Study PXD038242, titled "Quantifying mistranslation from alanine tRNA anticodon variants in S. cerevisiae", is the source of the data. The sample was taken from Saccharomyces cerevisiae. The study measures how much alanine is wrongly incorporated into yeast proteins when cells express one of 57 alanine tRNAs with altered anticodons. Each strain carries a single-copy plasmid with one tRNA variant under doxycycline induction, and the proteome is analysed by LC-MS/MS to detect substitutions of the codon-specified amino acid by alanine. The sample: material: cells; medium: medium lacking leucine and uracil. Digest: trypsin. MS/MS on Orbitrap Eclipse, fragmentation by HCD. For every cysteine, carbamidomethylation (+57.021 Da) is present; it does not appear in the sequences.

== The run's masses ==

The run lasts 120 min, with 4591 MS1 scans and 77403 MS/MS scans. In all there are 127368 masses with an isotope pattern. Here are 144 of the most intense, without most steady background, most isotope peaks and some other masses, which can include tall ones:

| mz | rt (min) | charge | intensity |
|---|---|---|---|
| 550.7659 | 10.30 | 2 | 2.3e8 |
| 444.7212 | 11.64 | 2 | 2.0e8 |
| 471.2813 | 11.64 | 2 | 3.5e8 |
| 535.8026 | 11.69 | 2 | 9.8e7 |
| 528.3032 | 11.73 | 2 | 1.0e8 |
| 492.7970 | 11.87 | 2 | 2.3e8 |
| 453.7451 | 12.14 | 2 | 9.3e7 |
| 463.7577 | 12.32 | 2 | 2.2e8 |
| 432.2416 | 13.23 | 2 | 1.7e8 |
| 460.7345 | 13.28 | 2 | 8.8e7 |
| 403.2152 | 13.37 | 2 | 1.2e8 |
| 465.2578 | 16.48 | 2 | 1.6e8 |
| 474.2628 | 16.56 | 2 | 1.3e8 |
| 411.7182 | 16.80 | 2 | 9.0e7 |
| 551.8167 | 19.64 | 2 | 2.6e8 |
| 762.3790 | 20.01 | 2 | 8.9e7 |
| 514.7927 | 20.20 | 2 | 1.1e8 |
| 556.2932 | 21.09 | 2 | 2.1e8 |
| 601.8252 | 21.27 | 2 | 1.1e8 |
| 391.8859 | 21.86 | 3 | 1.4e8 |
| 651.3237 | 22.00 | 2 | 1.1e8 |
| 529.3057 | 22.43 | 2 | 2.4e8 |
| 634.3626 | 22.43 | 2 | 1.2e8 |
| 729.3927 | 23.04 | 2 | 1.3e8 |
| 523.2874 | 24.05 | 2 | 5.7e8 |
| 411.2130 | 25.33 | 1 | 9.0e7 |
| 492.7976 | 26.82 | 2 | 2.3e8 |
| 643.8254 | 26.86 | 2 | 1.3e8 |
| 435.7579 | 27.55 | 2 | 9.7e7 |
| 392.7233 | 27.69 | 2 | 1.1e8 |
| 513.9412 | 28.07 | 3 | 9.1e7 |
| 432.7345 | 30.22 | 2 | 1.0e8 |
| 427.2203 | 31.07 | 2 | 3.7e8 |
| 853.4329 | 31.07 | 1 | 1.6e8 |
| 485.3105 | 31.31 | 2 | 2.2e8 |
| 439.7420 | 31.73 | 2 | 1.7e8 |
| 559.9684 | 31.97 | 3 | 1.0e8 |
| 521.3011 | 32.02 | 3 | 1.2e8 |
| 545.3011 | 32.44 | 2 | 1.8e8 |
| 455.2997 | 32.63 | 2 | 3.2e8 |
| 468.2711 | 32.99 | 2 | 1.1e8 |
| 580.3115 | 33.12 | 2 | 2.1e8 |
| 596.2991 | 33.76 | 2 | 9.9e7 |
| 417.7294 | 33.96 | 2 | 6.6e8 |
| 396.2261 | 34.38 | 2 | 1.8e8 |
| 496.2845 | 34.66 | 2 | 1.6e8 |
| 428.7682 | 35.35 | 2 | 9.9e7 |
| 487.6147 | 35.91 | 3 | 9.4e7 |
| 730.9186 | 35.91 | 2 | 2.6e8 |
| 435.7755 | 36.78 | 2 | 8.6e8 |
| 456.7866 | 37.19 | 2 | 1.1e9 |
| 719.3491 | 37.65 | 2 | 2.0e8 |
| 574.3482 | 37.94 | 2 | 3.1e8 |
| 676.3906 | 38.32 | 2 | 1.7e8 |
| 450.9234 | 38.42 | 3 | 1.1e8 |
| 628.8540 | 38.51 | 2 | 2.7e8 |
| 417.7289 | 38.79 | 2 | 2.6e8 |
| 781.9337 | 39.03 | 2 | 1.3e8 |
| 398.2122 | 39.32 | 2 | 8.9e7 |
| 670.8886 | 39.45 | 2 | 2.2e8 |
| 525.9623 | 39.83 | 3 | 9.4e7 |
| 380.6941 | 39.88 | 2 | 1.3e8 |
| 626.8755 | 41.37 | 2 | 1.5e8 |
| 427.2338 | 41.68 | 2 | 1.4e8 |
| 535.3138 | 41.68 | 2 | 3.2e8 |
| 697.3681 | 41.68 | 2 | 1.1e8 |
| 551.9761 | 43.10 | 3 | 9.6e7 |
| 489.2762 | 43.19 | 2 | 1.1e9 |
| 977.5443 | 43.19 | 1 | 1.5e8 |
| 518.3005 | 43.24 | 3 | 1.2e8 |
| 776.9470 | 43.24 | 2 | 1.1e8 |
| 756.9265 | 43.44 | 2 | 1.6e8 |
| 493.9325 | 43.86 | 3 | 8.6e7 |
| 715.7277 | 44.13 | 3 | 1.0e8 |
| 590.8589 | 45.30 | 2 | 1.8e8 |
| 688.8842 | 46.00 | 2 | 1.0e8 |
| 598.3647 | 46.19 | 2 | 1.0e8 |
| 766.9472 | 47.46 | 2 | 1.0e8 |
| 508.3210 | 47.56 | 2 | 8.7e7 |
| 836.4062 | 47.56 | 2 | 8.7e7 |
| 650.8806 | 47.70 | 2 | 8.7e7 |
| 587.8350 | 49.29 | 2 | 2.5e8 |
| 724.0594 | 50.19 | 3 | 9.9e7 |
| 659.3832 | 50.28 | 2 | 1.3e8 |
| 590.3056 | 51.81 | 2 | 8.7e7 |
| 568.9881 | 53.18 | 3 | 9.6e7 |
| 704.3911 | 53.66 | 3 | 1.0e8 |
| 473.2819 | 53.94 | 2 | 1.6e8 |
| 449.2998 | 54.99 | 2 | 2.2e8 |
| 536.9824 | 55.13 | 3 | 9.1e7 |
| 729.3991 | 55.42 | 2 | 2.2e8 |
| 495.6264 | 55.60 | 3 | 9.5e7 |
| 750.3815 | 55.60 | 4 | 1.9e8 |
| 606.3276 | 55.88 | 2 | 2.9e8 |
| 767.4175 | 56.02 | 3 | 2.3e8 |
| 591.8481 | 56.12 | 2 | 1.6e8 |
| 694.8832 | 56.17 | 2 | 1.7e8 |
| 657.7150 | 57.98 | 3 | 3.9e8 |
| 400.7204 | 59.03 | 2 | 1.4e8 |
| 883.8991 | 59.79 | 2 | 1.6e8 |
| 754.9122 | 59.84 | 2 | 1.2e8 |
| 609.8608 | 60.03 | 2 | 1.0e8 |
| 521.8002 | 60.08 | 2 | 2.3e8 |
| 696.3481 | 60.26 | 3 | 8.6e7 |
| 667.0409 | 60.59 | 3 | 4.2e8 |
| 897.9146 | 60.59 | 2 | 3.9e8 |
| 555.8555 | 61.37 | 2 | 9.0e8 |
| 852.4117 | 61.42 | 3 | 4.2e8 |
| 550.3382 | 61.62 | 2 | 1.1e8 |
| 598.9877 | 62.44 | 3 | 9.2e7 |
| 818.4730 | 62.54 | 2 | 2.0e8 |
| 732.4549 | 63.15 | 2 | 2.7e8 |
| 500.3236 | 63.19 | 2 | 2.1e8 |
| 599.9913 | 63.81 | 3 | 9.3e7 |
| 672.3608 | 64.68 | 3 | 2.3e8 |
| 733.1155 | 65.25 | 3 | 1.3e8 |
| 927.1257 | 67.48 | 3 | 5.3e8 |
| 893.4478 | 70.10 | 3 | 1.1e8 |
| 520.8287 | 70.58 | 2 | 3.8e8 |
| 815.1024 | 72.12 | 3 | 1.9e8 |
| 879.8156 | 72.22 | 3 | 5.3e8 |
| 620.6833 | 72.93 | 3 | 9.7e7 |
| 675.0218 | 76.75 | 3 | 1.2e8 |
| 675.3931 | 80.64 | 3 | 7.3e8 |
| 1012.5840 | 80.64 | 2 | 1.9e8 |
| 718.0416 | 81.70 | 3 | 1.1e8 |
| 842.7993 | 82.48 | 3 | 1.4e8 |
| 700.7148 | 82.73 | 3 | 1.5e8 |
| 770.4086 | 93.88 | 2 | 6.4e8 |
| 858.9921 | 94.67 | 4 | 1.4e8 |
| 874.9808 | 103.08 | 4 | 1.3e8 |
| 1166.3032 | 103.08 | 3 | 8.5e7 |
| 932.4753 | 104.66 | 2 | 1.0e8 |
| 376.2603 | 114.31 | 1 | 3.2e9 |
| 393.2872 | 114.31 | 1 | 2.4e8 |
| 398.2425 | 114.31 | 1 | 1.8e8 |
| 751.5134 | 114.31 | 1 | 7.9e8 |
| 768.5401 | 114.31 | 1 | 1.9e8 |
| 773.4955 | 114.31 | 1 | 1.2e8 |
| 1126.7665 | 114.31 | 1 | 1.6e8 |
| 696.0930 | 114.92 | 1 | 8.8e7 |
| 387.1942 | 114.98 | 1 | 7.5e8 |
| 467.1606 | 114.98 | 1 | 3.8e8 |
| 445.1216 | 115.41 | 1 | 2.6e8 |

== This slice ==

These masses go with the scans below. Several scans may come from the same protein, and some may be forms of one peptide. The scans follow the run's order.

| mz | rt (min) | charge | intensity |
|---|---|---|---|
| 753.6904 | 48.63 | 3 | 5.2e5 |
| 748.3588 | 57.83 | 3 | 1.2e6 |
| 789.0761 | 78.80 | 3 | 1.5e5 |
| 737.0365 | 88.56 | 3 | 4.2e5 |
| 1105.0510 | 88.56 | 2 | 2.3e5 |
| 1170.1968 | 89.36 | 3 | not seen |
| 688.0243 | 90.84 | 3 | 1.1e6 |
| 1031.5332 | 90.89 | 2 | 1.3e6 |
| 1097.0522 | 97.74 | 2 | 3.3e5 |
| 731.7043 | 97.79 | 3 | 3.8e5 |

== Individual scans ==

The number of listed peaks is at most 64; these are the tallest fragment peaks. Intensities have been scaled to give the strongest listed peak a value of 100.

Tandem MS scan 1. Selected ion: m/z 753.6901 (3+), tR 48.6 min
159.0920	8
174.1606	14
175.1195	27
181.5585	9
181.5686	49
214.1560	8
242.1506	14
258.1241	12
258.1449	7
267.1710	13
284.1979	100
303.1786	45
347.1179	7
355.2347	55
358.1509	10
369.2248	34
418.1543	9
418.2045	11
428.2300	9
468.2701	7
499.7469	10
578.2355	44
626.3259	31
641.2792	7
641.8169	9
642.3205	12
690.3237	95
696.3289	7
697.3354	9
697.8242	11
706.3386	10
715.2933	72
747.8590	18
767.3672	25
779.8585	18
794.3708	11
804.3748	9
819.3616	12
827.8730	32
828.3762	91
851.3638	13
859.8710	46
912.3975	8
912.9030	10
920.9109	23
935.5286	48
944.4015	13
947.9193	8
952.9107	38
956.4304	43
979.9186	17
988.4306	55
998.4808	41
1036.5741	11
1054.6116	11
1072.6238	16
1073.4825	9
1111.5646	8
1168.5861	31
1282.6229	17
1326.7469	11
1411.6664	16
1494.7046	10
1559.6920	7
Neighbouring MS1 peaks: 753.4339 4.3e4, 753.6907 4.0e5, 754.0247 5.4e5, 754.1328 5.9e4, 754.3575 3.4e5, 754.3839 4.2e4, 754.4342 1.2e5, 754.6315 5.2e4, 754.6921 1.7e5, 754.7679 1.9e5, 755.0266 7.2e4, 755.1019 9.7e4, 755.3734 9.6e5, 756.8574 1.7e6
Peptide matches:
- IK[Acetyl]AWCM[Oxidation]ENGLK[Acetyl]LHCDGAR - probable, 90%
Peak labels: imm. W at 159.09, y1 at 175.12, K[Acetyl]A-28 internal at 214.16, K[Acetyl]A internal at 242.15, AW internal at 258.12, b2-17 at 267.17, b2 at 284.20, y3 at 303.18, WC internal at 347.12, b3 at 355.23, y6^2 at 358.15, AWC internal at 418.15, y4 at 418.20, K[Acetyl]AW internal at 428.23, y8^2 at 499.75, y5 at 578.24, y11^2 at 641.82, y11^2+i at 642.32, y12-18^2 at 697.34, y12-17^2 at 697.82, y12^2 at 706.34, y6 at 715.29, y13-64^2 at 747.86, y13^2 at 779.86, y14-64^2 at 827.87, y7 at 828.38, y14-17^2 at 851.36, y14^2 at 859.87, b14-17^2 at 912.90, y15-64^2 at 920.91, y15-17^2 at 944.40, y15^2 at 952.91, y16-64^2 at 956.43, y16-17^2 at 979.92, y16^2 at 988.43, y8 at 998.48, y17^2 at 1073.48, y9 at 1111.56, y10 at 1168.59, y11 at 1282.62, y12 at 1411.67, y13-64 at 1494.70

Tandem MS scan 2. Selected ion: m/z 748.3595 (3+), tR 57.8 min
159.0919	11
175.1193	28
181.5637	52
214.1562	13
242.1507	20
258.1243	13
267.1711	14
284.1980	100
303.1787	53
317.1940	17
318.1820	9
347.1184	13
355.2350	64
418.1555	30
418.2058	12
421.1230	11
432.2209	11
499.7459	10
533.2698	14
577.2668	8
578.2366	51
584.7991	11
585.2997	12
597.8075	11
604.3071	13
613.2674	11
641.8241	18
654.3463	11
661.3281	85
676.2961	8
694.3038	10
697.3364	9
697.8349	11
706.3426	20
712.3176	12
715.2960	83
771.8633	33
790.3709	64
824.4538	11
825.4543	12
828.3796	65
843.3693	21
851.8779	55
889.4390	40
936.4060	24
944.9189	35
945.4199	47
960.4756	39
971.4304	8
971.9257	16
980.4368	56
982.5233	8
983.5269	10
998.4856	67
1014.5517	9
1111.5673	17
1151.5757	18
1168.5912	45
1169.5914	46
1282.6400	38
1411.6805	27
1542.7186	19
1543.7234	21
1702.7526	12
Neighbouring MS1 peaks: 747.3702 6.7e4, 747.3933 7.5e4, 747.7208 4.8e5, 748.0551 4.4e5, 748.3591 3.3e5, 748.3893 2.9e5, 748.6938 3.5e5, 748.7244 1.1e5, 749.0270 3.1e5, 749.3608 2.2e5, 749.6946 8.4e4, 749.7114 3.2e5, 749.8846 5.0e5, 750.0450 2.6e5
Against scan 1, this peptide measures about 15.99 Da lighter. Recurring here: that scan's y8, y8^2, y9, y10, y11, y11^2, y12 and y12^2. Moved by the same mass, divided by the ion's charge: that scan's y13^2 to 771.86, y14^2 to 851.88, y15^2 to 944.92, y16^2 to 980.44.
Peptide matches:
- IK[Acetyl]AWCMENGLK[Acetyl]LHCDGAR - probable, 90%
Peak labels: imm. W at 159.09, y1 at 175.12, K[Acetyl]A-28 internal at 214.16, K[Acetyl]A internal at 242.15, AW internal at 258.12, b2-17 at 267.17, b2 at 284.20, y3 at 303.18, WC internal at 347.12, b3 at 355.24, AWC internal at 418.16, y4 at 418.21, CME internal at 421.12, y8^2 at 499.75, y5 at 578.24, y10^2 at 584.80, y10^2+i at 585.30, y11^2 at 641.82, y12-18^2 at 697.34, y12-17^2 at 697.83, y12^2 at 706.34, y6 at 715.30, y13^2 at 771.86, y7 at 828.38, y14-17^2 at 843.37, y14^2 at 851.88, y15-17^2 at 936.41, y15^2 at 944.92, y15^2+i at 945.42, y16-18^2 at 971.43, y16-17^2 at 971.93, y16^2 at 980.44, y8 at 998.49, y9 at 1111.57, y10-17 at 1151.58, y10 at 1168.59, y10+i at 1169.59, y11 at 1282.64, y12 at 1411.68, y13 at 1542.72, y13+i at 1543.72, y14 at 1702.75

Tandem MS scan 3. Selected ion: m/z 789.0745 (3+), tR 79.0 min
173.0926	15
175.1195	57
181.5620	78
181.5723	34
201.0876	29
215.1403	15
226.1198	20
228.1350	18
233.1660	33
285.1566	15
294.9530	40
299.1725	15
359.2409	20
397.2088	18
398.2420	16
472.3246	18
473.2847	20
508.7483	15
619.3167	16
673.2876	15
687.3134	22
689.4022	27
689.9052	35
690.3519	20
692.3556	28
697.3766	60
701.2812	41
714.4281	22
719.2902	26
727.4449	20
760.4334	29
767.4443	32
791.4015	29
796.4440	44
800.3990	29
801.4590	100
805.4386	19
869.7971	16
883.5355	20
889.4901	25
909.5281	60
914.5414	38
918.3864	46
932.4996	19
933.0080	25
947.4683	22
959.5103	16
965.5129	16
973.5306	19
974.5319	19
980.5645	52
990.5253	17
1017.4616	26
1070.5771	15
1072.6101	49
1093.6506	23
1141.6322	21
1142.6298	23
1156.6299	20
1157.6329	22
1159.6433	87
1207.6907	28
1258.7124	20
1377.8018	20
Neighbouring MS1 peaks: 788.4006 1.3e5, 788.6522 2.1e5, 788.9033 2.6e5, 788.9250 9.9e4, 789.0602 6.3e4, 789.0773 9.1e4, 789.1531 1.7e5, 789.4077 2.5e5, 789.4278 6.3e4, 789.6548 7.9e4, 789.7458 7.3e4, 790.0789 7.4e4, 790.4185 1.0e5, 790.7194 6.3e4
Peptide matches:
- MAGK[Acetyl]EAGLFCVSGTLSNQIAIR - confident, 98%
Peak labels: y1 at 175.12, AGK[Acetyl] internal at 299.17, y3 at 359.24, y4 at 472.32, b7 at 687.31, y6 at 714.43, b8 at 800.40, y7 at 801.46, y8 at 914.54, b9 at 947.47, y10 at 1072.61, y11-18 at 1141.63, y11-18+i at 1142.63, y11 at 1159.64, y12 at 1258.71

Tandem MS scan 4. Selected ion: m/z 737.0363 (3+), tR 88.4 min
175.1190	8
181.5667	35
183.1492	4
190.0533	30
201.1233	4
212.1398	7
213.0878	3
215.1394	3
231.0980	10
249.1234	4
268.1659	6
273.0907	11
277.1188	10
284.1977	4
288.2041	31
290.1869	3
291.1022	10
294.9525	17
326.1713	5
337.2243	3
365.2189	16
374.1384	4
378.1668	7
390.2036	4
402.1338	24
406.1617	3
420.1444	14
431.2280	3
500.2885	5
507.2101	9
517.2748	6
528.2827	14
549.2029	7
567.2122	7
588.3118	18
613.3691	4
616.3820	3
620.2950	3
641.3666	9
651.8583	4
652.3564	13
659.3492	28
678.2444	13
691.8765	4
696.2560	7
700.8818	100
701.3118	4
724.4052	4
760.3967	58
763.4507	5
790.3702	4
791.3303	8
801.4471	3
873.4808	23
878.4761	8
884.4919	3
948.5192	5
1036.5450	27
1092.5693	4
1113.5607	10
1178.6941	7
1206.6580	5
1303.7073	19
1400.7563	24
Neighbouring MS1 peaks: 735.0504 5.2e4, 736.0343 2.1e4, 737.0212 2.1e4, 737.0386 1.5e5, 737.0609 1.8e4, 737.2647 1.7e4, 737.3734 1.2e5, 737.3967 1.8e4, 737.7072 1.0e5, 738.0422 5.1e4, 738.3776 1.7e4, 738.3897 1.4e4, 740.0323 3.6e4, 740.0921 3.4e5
Peptide matches:
- [Acetyl]-M[Oxidation]TEFELPPK[Acetyl]YITAANDLR - confident, 99%
Peak labels: y1 at 175.12, b1 at 190.05, TE-18 internal at 213.09, IT internal at 215.14, TE internal at 231.10, EF-28 internal at 249.12, PK[Acetyl] internal at 268.17, b2-18 at 273.09, EF internal at 277.12, y2 at 288.20, b2 at 291.10, PPK[Acetyl] internal at 365.22, TEF internal at 378.17, FEL internal at 390.20, b3-18 at 402.13, EFE internal at 406.16, b3 at 420.14, PK[Acetyl]Y internal at 431.23, TEFE internal at 507.21, y4 at 517.27, PPK[Acetyl]Y internal at 528.28, b4-18 at 549.20, b4 at 567.21, y5 at 588.31, PPK[Acetyl]YI internal at 641.37, y11^2 at 652.36, y6 at 659.35, b5-18 at 678.24, y12-18^2 at 691.88, b5 at 696.26, y12^2 at 700.88, y7 at 760.40, b6-18 at 791.33, y8 at 873.48, y9 at 1036.55, y10 at 1206.66, y11 at 1303.71, y12 at 1400.76

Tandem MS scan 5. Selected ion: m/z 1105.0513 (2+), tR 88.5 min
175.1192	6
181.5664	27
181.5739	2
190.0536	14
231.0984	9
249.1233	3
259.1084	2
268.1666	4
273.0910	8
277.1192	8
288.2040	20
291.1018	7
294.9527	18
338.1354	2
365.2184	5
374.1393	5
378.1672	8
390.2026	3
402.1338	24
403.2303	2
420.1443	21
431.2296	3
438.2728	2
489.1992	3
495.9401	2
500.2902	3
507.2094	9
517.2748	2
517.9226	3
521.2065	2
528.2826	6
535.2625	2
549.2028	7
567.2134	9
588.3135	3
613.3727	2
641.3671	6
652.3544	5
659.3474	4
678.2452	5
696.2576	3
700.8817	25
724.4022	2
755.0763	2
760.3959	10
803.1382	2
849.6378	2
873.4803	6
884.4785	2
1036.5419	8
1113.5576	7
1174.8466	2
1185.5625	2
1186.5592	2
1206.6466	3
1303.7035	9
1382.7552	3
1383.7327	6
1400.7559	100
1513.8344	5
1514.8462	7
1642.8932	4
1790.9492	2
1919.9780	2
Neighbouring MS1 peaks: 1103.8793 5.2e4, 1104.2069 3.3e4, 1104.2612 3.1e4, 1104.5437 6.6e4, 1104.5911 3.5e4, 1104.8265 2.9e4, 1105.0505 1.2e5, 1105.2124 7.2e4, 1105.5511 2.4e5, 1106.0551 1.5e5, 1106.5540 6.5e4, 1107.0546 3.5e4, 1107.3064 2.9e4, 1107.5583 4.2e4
Same neutral mass as scan 4, in a different charge state and at about the same time. Shared peaks include scan 4's y7, y8, y9, y10, y11, y11^2, y12 and y12^2.
Peptide matches:
- [Acetyl]-M[Oxidation]TEFELPPK[Acetyl]YITAANDLR - confident, 99%
Peak labels: y1 at 175.12, b1 at 190.05, TE internal at 231.10, EF-28 internal at 249.12, EF-18 internal at 259.11, PK[Acetyl] internal at 268.17, b2-18 at 273.09, EF internal at 277.12, y2 at 288.20, b2 at 291.10, PPK[Acetyl] internal at 365.22, TEF internal at 378.17, FEL internal at 390.20, b3-18 at 402.13, y3 at 403.23, b3 at 420.14, PK[Acetyl]Y internal at 431.23, TEFE internal at 507.21, y4 at 517.27, PPK[Acetyl]Y internal at 528.28, b4-18 at 549.20, b4 at 567.21, y5 at 588.31, PPK[Acetyl]YI internal at 641.37, y11^2 at 652.35, y6 at 659.35, b5-18 at 678.25, b5 at 696.26, y12^2 at 700.88, y7 at 760.40, y8 at 873.48, y9 at 1036.54, y10 at 1206.65, y11 at 1303.70, y12-18 at 1382.76, y12-17 at 1383.73, y12 at 1400.76, y13 at 1513.83, y13+i at 1514.85, y14 at 1642.89

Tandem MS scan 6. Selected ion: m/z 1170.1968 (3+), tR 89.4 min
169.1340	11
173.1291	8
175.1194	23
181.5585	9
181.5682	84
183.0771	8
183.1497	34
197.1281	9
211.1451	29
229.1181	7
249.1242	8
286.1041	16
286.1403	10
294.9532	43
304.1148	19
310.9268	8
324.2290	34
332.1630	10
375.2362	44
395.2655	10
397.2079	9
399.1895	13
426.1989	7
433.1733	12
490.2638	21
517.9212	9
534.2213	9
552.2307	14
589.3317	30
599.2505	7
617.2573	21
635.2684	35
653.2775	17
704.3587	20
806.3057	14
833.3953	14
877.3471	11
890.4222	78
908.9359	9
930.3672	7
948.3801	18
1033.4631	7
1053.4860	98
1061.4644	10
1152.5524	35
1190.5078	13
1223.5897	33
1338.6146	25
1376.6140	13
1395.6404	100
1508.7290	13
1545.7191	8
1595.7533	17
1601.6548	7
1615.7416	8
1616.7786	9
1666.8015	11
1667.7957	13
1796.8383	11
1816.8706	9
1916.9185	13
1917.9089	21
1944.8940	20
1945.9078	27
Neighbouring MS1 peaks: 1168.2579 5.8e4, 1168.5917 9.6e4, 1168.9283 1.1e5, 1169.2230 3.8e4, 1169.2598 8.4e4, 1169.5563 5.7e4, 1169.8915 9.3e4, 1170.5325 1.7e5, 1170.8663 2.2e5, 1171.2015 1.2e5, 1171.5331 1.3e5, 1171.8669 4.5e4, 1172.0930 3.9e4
Peptide matches:
- SDTFTTPTAEMM[Oxidation]EAALEASIGDAVYGEDVDTVR - possible, 50%
- SDTFTTPTAEM[Oxidation]MEAALEASIGDAVYGEDVDTVR - possible, 45%
Localization is not certain.
Peak labels (best match): y1 at 175.12, TF internal at 249.12, b3-18 at 286.10, IGD internal at 286.14, b3 at 304.11, y3 at 375.24, PTAE internal at 399.19, b4-18 at 433.17, y4 at 490.26, b5-18 at 534.22, b5 at 552.23, y5 at 589.33, b6-18 at 635.27, b6 at 653.28, y6 at 704.36, y7 at 833.40, y8 at 890.42, y9 at 1053.49, y10 at 1152.55, y11 at 1223.59, y12 at 1338.61, y13 at 1395.64, y14 at 1508.73, y15 at 1595.75, y16 at 1666.80, y16+i at 1667.80

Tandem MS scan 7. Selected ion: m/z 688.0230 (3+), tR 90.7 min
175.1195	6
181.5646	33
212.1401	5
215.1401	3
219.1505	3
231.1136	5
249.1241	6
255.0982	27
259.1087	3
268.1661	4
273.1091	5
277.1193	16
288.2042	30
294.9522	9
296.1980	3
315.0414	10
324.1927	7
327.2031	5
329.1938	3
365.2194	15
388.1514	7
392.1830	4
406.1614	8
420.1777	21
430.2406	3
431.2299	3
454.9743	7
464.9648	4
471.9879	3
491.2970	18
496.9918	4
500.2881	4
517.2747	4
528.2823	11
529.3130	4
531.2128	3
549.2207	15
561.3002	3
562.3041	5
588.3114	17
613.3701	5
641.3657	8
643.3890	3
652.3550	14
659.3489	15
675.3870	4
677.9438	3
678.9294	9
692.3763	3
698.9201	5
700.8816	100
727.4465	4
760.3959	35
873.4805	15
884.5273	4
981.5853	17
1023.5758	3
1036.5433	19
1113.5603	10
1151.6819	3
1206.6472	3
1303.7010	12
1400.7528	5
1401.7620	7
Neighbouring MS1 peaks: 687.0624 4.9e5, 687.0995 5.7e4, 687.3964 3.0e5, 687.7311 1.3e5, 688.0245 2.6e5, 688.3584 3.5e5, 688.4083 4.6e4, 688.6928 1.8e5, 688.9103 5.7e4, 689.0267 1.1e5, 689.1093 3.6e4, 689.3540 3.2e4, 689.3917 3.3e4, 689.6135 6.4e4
Against scan 4, the neutral mass is about 147.04 Da lighter. The peaks in common include that scan's y7, y8, y9, y10, y11, y11^2, y12 and y12^2. Moved by the same mass: that scan's b3 to 273.11 (b2 here), b4 to 420.18 (b3 here), b5 to 549.22 (b4 here).
Peptide matches:
- [Acetyl]-TEFELPPK[Acetyl]YITAANDLR - confident, 99%
Peak labels: y1 at 175.12, IT internal at 215.14, EF-28 internal at 249.12, b2-18 at 255.10, EF-18 internal at 259.11, PK[Acetyl] internal at 268.17, b2 at 273.11, EF internal at 277.12, y2 at 288.20, PPK[Acetyl] internal at 365.22, EFE-18 internal at 388.15, a3 at 392.18, EFE internal at 406.16, b3 at 420.18, PK[Acetyl]Y internal at 431.23, y4 at 517.27, PPK[Acetyl]Y internal at 528.28, b4-18 at 531.21, b4 at 549.22, y5 at 588.31, PPK[Acetyl]YI internal at 641.37, y11^2 at 652.36, y6 at 659.35, y12^2 at 700.88, y7 at 760.40, y8 at 873.48, y9 at 1036.54, y10 at 1206.65, y11 at 1303.70, y12 at 1400.75, y12+i at 1401.76

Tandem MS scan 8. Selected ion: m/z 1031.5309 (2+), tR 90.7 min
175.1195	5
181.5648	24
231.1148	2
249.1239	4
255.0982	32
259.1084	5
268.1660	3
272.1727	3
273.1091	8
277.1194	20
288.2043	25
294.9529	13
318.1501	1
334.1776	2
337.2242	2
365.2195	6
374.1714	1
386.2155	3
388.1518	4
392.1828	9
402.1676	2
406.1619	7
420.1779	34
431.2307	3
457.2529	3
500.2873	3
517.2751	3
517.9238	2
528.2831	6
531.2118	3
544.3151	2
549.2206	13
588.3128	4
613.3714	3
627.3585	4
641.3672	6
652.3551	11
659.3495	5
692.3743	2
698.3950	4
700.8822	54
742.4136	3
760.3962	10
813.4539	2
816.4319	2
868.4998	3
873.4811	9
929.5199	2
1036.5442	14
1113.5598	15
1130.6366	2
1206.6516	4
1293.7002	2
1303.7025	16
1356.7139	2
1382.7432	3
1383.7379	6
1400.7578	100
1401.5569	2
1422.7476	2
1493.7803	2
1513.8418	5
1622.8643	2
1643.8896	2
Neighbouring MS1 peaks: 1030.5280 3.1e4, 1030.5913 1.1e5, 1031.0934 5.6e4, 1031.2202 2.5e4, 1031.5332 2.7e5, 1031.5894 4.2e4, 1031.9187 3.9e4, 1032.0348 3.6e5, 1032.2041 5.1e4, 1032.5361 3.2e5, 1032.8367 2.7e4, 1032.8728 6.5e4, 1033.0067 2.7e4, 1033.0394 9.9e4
Same neutral mass as scan 7, at another charge and at about the same time. The peaks in common include that scan's y7, y8, y9, y10, y11, y11^2, y12 and y12^2.
Peptide matches:
- [Acetyl]-TEFELPPK[Acetyl]YITAANDLR - confident, 99%
Peak labels: y1 at 175.12, EF-28 internal at 249.12, b2-18 at 255.10, EF-18 internal at 259.11, PK[Acetyl] internal at 268.17, b2 at 273.11, EF internal at 277.12, y2 at 288.20, K[Acetyl]Y internal at 334.18, PPK[Acetyl] internal at 365.22, EFE-18 internal at 388.15, a3 at 392.18, b3-18 at 402.17, EFE internal at 406.16, b3 at 420.18, PK[Acetyl]Y internal at 431.23, y4 at 517.28, PPK[Acetyl]Y internal at 528.28, b4-18 at 531.21, PK[Acetyl]YI internal at 544.32, b4 at 549.22, y5 at 588.31, PPK[Acetyl]YI internal at 641.37, y11^2 at 652.36, y6 at 659.35, y12-17^2 at 692.37, y12^2 at 700.88, PPK[Acetyl]YIT internal at 742.41, y7 at 760.40, y8 at 873.48, y9 at 1036.54, y10 at 1206.65, y11 at 1303.70, y12-18 at 1382.74, y12-17 at 1383.74, y12 at 1400.76, y13 at 1513.84

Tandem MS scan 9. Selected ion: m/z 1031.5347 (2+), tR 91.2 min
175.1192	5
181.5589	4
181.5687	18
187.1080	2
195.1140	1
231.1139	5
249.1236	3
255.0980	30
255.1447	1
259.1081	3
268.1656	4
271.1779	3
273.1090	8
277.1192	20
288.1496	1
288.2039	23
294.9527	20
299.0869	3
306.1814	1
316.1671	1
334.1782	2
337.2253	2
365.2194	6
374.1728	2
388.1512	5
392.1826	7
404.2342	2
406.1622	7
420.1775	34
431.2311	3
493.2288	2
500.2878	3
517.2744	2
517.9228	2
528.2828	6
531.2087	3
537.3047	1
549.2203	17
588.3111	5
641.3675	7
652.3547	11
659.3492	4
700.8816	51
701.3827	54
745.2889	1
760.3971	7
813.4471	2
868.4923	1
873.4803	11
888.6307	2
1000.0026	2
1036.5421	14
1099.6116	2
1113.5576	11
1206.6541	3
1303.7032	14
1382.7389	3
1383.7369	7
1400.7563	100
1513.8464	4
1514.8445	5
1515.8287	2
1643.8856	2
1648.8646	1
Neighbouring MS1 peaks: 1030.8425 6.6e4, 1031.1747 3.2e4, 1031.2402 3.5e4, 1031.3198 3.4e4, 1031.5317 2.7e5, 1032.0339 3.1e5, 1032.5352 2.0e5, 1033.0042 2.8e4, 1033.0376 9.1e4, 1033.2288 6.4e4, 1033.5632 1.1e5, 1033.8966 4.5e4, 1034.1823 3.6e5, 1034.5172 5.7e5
Same precursor as scan 8. The peaks in common include that scan's y8, y9, y10, y11, y11^2, y12, y12^2 and y13.
Peptide matches:
- [Acetyl]-TEFELPPK[Acetyl]YITAANDLR - confident, 99%
Peak labels: y1 at 175.12, PP internal at 195.11, EF-28 internal at 249.12, b2-18 at 255.10, EF-18 internal at 259.11, PK[Acetyl] internal at 268.17, y2-17 at 271.18, b2 at 273.11, EF internal at 277.12, y2 at 288.20, K[Acetyl]Y-28 internal at 306.18, K[Acetyl]Y internal at 334.18, PPK[Acetyl] internal at 365.22, EFE-18 internal at 388.15, a3 at 392.18, EFE internal at 406.16, b3 at 420.18, PK[Acetyl]Y internal at 431.23, y4 at 517.27, PPK[Acetyl]Y internal at 528.28, b4-18 at 531.21, b4 at 549.22, y5 at 588.31, PPK[Acetyl]YI internal at 641.37, y11^2 at 652.35, y6 at 659.35, y12^2 at 700.88, y12^2+i at 701.38, y7 at 760.40, y8 at 873.48, y9 at 1036.54, y10 at 1206.65, y11 at 1303.70, y12-18 at 1382.74, y12-17 at 1383.74, y12 at 1400.76, y13 at 1513.85, y13+i at 1514.84

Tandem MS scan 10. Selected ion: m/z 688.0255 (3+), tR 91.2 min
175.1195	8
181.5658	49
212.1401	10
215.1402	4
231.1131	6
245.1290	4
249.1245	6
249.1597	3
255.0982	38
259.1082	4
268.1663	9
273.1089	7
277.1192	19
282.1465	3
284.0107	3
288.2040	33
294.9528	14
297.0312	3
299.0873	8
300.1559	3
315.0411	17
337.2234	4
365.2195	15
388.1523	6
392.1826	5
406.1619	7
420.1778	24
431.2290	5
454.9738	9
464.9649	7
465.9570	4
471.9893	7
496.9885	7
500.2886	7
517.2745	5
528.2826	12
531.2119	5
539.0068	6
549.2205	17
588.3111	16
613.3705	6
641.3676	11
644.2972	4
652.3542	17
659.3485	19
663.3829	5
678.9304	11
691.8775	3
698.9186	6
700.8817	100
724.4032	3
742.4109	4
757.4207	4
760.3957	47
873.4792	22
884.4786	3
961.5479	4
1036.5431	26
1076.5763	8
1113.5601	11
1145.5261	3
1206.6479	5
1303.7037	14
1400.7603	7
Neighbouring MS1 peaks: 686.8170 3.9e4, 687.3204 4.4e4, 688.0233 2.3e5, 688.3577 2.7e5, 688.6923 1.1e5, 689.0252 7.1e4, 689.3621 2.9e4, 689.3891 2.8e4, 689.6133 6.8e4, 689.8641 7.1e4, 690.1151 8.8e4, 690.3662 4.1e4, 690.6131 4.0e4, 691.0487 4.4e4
Same neutral mass as scan 9, in a different charge state and at about the same time. Recurring here: that scan's y7, y8, y9, y10, y11, y11^2, y12 and y12^2.
Peptide matches:
- [Acetyl]-TEFELPPK[Acetyl]YITAANDLR - confident, 99%
Peak labels: y1 at 175.12, IT internal at 215.14, EF-28 internal at 249.12, b2-18 at 255.10, EF-18 internal at 259.11, PK[Acetyl] internal at 268.17, b2 at 273.11, EF internal at 277.12, y2 at 288.20, PPK[Acetyl] internal at 365.22, EFE-18 internal at 388.15, a3 at 392.18, EFE internal at 406.16, b3 at 420.18, PK[Acetyl]Y internal at 431.23, y4 at 517.27, PPK[Acetyl]Y internal at 528.28, b4-18 at 531.21, b4 at 549.22, y5 at 588.31, PPK[Acetyl]YI internal at 641.37, b5-18 at 644.30, y11^2 at 652.35, y6 at 659.35, y12-18^2 at 691.88, y12^2 at 700.88, PPK[Acetyl]YIT internal at 742.41, y13^2 at 757.42, y7 at 760.40, y8 at 873.48, y9 at 1036.54, y10 at 1206.65, y11 at 1303.70, y12 at 1400.76

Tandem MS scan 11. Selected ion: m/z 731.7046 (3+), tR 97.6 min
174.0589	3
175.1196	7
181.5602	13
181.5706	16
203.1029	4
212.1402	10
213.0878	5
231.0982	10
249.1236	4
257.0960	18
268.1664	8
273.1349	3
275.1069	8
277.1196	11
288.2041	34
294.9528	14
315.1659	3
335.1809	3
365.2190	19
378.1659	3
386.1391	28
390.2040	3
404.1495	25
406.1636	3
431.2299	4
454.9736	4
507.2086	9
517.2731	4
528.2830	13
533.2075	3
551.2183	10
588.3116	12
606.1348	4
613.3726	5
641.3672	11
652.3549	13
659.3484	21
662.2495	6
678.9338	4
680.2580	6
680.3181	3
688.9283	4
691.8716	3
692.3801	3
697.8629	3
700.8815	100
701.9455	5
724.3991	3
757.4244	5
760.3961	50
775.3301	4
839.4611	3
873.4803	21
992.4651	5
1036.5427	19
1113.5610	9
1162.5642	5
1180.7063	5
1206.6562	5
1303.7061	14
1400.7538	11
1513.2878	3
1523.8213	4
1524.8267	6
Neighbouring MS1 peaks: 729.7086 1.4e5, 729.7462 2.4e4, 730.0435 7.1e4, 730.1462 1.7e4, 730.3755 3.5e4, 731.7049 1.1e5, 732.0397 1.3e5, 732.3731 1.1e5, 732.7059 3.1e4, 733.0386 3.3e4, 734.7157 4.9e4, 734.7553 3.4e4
Relative to scan 4, the neutral mass is about 16.00 Da lighter. Recurring here: scan 4's y7, y8, y9, y10, y11, y11^2, y12 and y12^2. Moved by the same mass: that scan's b1 to 174.06, b2 to 275.11, b3 to 404.15, b4 to 551.22, b5 to 680.26.
Peptide matches:
- [Acetyl]-MTEFELPPK[Acetyl]YITAANDLR - confident, 99%
Peak labels: b1 at 174.06, y1 at 175.12, TE-28 internal at 203.10, TE-18 internal at 213.09, TE internal at 231.10, EF-28 internal at 249.12, b2-18 at 257.10, PK[Acetyl] internal at 268.17, b2 at 275.11, EF internal at 277.12, y2 at 288.20, PPK[Acetyl] internal at 365.22, TEF internal at 378.17, b3-18 at 386.14, FEL internal at 390.20, b3 at 404.15, EFE internal at 406.16, PK[Acetyl]Y internal at 431.23, TEFE internal at 507.21, y4 at 517.27, PPK[Acetyl]Y internal at 528.28, b4-18 at 533.21, b4 at 551.22, y5 at 588.31, PPK[Acetyl]YI internal at 641.37, y11^2 at 652.35, y6 at 659.35, b5-18 at 662.25, b5 at 680.26, y12-18^2 at 691.87, y12^2 at 700.88, y13^2 at 757.42, y7 at 760.40, b6-18 at 775.33, y8 at 873.48, y9 at 1036.54, y10 at 1206.66, y11 at 1303.71, y12 at 1400.75

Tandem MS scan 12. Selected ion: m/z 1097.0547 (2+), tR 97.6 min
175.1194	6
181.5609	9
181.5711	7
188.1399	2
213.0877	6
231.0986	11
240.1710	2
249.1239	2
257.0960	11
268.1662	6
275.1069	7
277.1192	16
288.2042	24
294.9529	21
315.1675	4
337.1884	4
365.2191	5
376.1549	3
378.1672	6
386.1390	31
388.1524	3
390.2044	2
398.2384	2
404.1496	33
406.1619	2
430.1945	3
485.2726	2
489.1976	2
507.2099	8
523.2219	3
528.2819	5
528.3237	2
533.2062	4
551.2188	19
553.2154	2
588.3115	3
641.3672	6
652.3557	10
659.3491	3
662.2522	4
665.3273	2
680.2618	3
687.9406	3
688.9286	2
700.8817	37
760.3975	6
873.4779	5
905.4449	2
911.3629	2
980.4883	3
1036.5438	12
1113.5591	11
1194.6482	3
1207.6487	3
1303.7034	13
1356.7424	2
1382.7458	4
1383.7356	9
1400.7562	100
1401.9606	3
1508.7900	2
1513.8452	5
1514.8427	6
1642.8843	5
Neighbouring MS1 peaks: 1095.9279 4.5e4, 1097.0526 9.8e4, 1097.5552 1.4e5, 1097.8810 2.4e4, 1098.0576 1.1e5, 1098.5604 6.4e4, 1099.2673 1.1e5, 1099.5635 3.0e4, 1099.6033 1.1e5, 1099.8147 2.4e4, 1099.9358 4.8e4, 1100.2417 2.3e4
Same neutral mass as scan 11, in a different charge state and at about the same time. Shared peaks include scan 11's y6, y7, y8, y9, y11, y11^2, y12 and y12^2.
Peptide matches:
- [Acetyl]-MTEFELPPK[Acetyl]YITAANDLR - confident, 99%
Peak labels: y1 at 175.12, TE-18 internal at 213.09, TE internal at 231.10, PK[Acetyl]-28 internal at 240.17, EF-28 internal at 249.12, b2-18 at 257.10, PK[Acetyl] internal at 268.17, b2 at 275.11, EF internal at 277.12, y2 at 288.20, PPK[Acetyl] internal at 365.22, a3 at 376.15, TEF internal at 378.17, b3-18 at 386.14, EFE-18 internal at 388.15, FEL internal at 390.20, b3 at 404.15, EFE internal at 406.16, TEFE internal at 507.21, a4 at 523.22, PPK[Acetyl]Y internal at 528.28, b4-18 at 533.21, b4 at 551.22, y5 at 588.31, PPK[Acetyl]YI internal at 641.37, y11^2 at 652.36, y6 at 659.35, b5-18 at 662.25, b5 at 680.26, y12^2 at 700.88, y7 at 760.40, y8 at 873.48, y9 at 1036.54, y11 at 1303.70, y12-18 at 1382.75, y12-17 at 1383.74, y12 at 1400.76, y13 at 1513.85, y13+i at 1514.84, y14 at 1642.88

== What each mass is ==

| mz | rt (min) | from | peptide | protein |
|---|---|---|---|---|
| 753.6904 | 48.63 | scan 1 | IK[Acetyl]AWCM[Oxidation]ENGLK[Acetyl]LHCDGAR | GLY1 |
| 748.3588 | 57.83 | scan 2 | IK[Acetyl]AWCMENGLK[Acetyl]LHCDGAR | GLY1 |
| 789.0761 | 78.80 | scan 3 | MAGK[Acetyl]EAGLFCVSGTLSNQIAIR | GLY1 |
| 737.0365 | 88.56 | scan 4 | [Acetyl]-M[Oxidation]TEFELPPK[Acetyl]YITAANDLR | GLY1 |
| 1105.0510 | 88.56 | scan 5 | [Acetyl]-M[Oxidation]TEFELPPK[Acetyl]YITAANDLR | GLY1 |
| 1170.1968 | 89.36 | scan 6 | SDTFTTPTAEMM[Oxidation]EAALEASIGDAVYGEDVDTVR (site uncertain) | GLY1 |
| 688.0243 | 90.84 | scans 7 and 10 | [Acetyl]-TEFELPPK[Acetyl]YITAANDLR | GLY1 |
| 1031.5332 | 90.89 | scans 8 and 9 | [Acetyl]-TEFELPPK[Acetyl]YITAANDLR | GLY1 |
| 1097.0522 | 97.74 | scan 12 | [Acetyl]-MTEFELPPK[Acetyl]YITAANDLR | GLY1 |
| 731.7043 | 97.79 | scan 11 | [Acetyl]-MTEFELPPK[Acetyl]YITAANDLR | GLY1 |

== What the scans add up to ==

- Scans 1, 2, 3, 4, 5, 6, 7, 8, 9, 10, 11 and 12: 5 peptides of Low specificity L-threonine aldolase (GLY1, P37303). These scans cover residues 1-51, 59-80 and 168-185 of its 387 residues.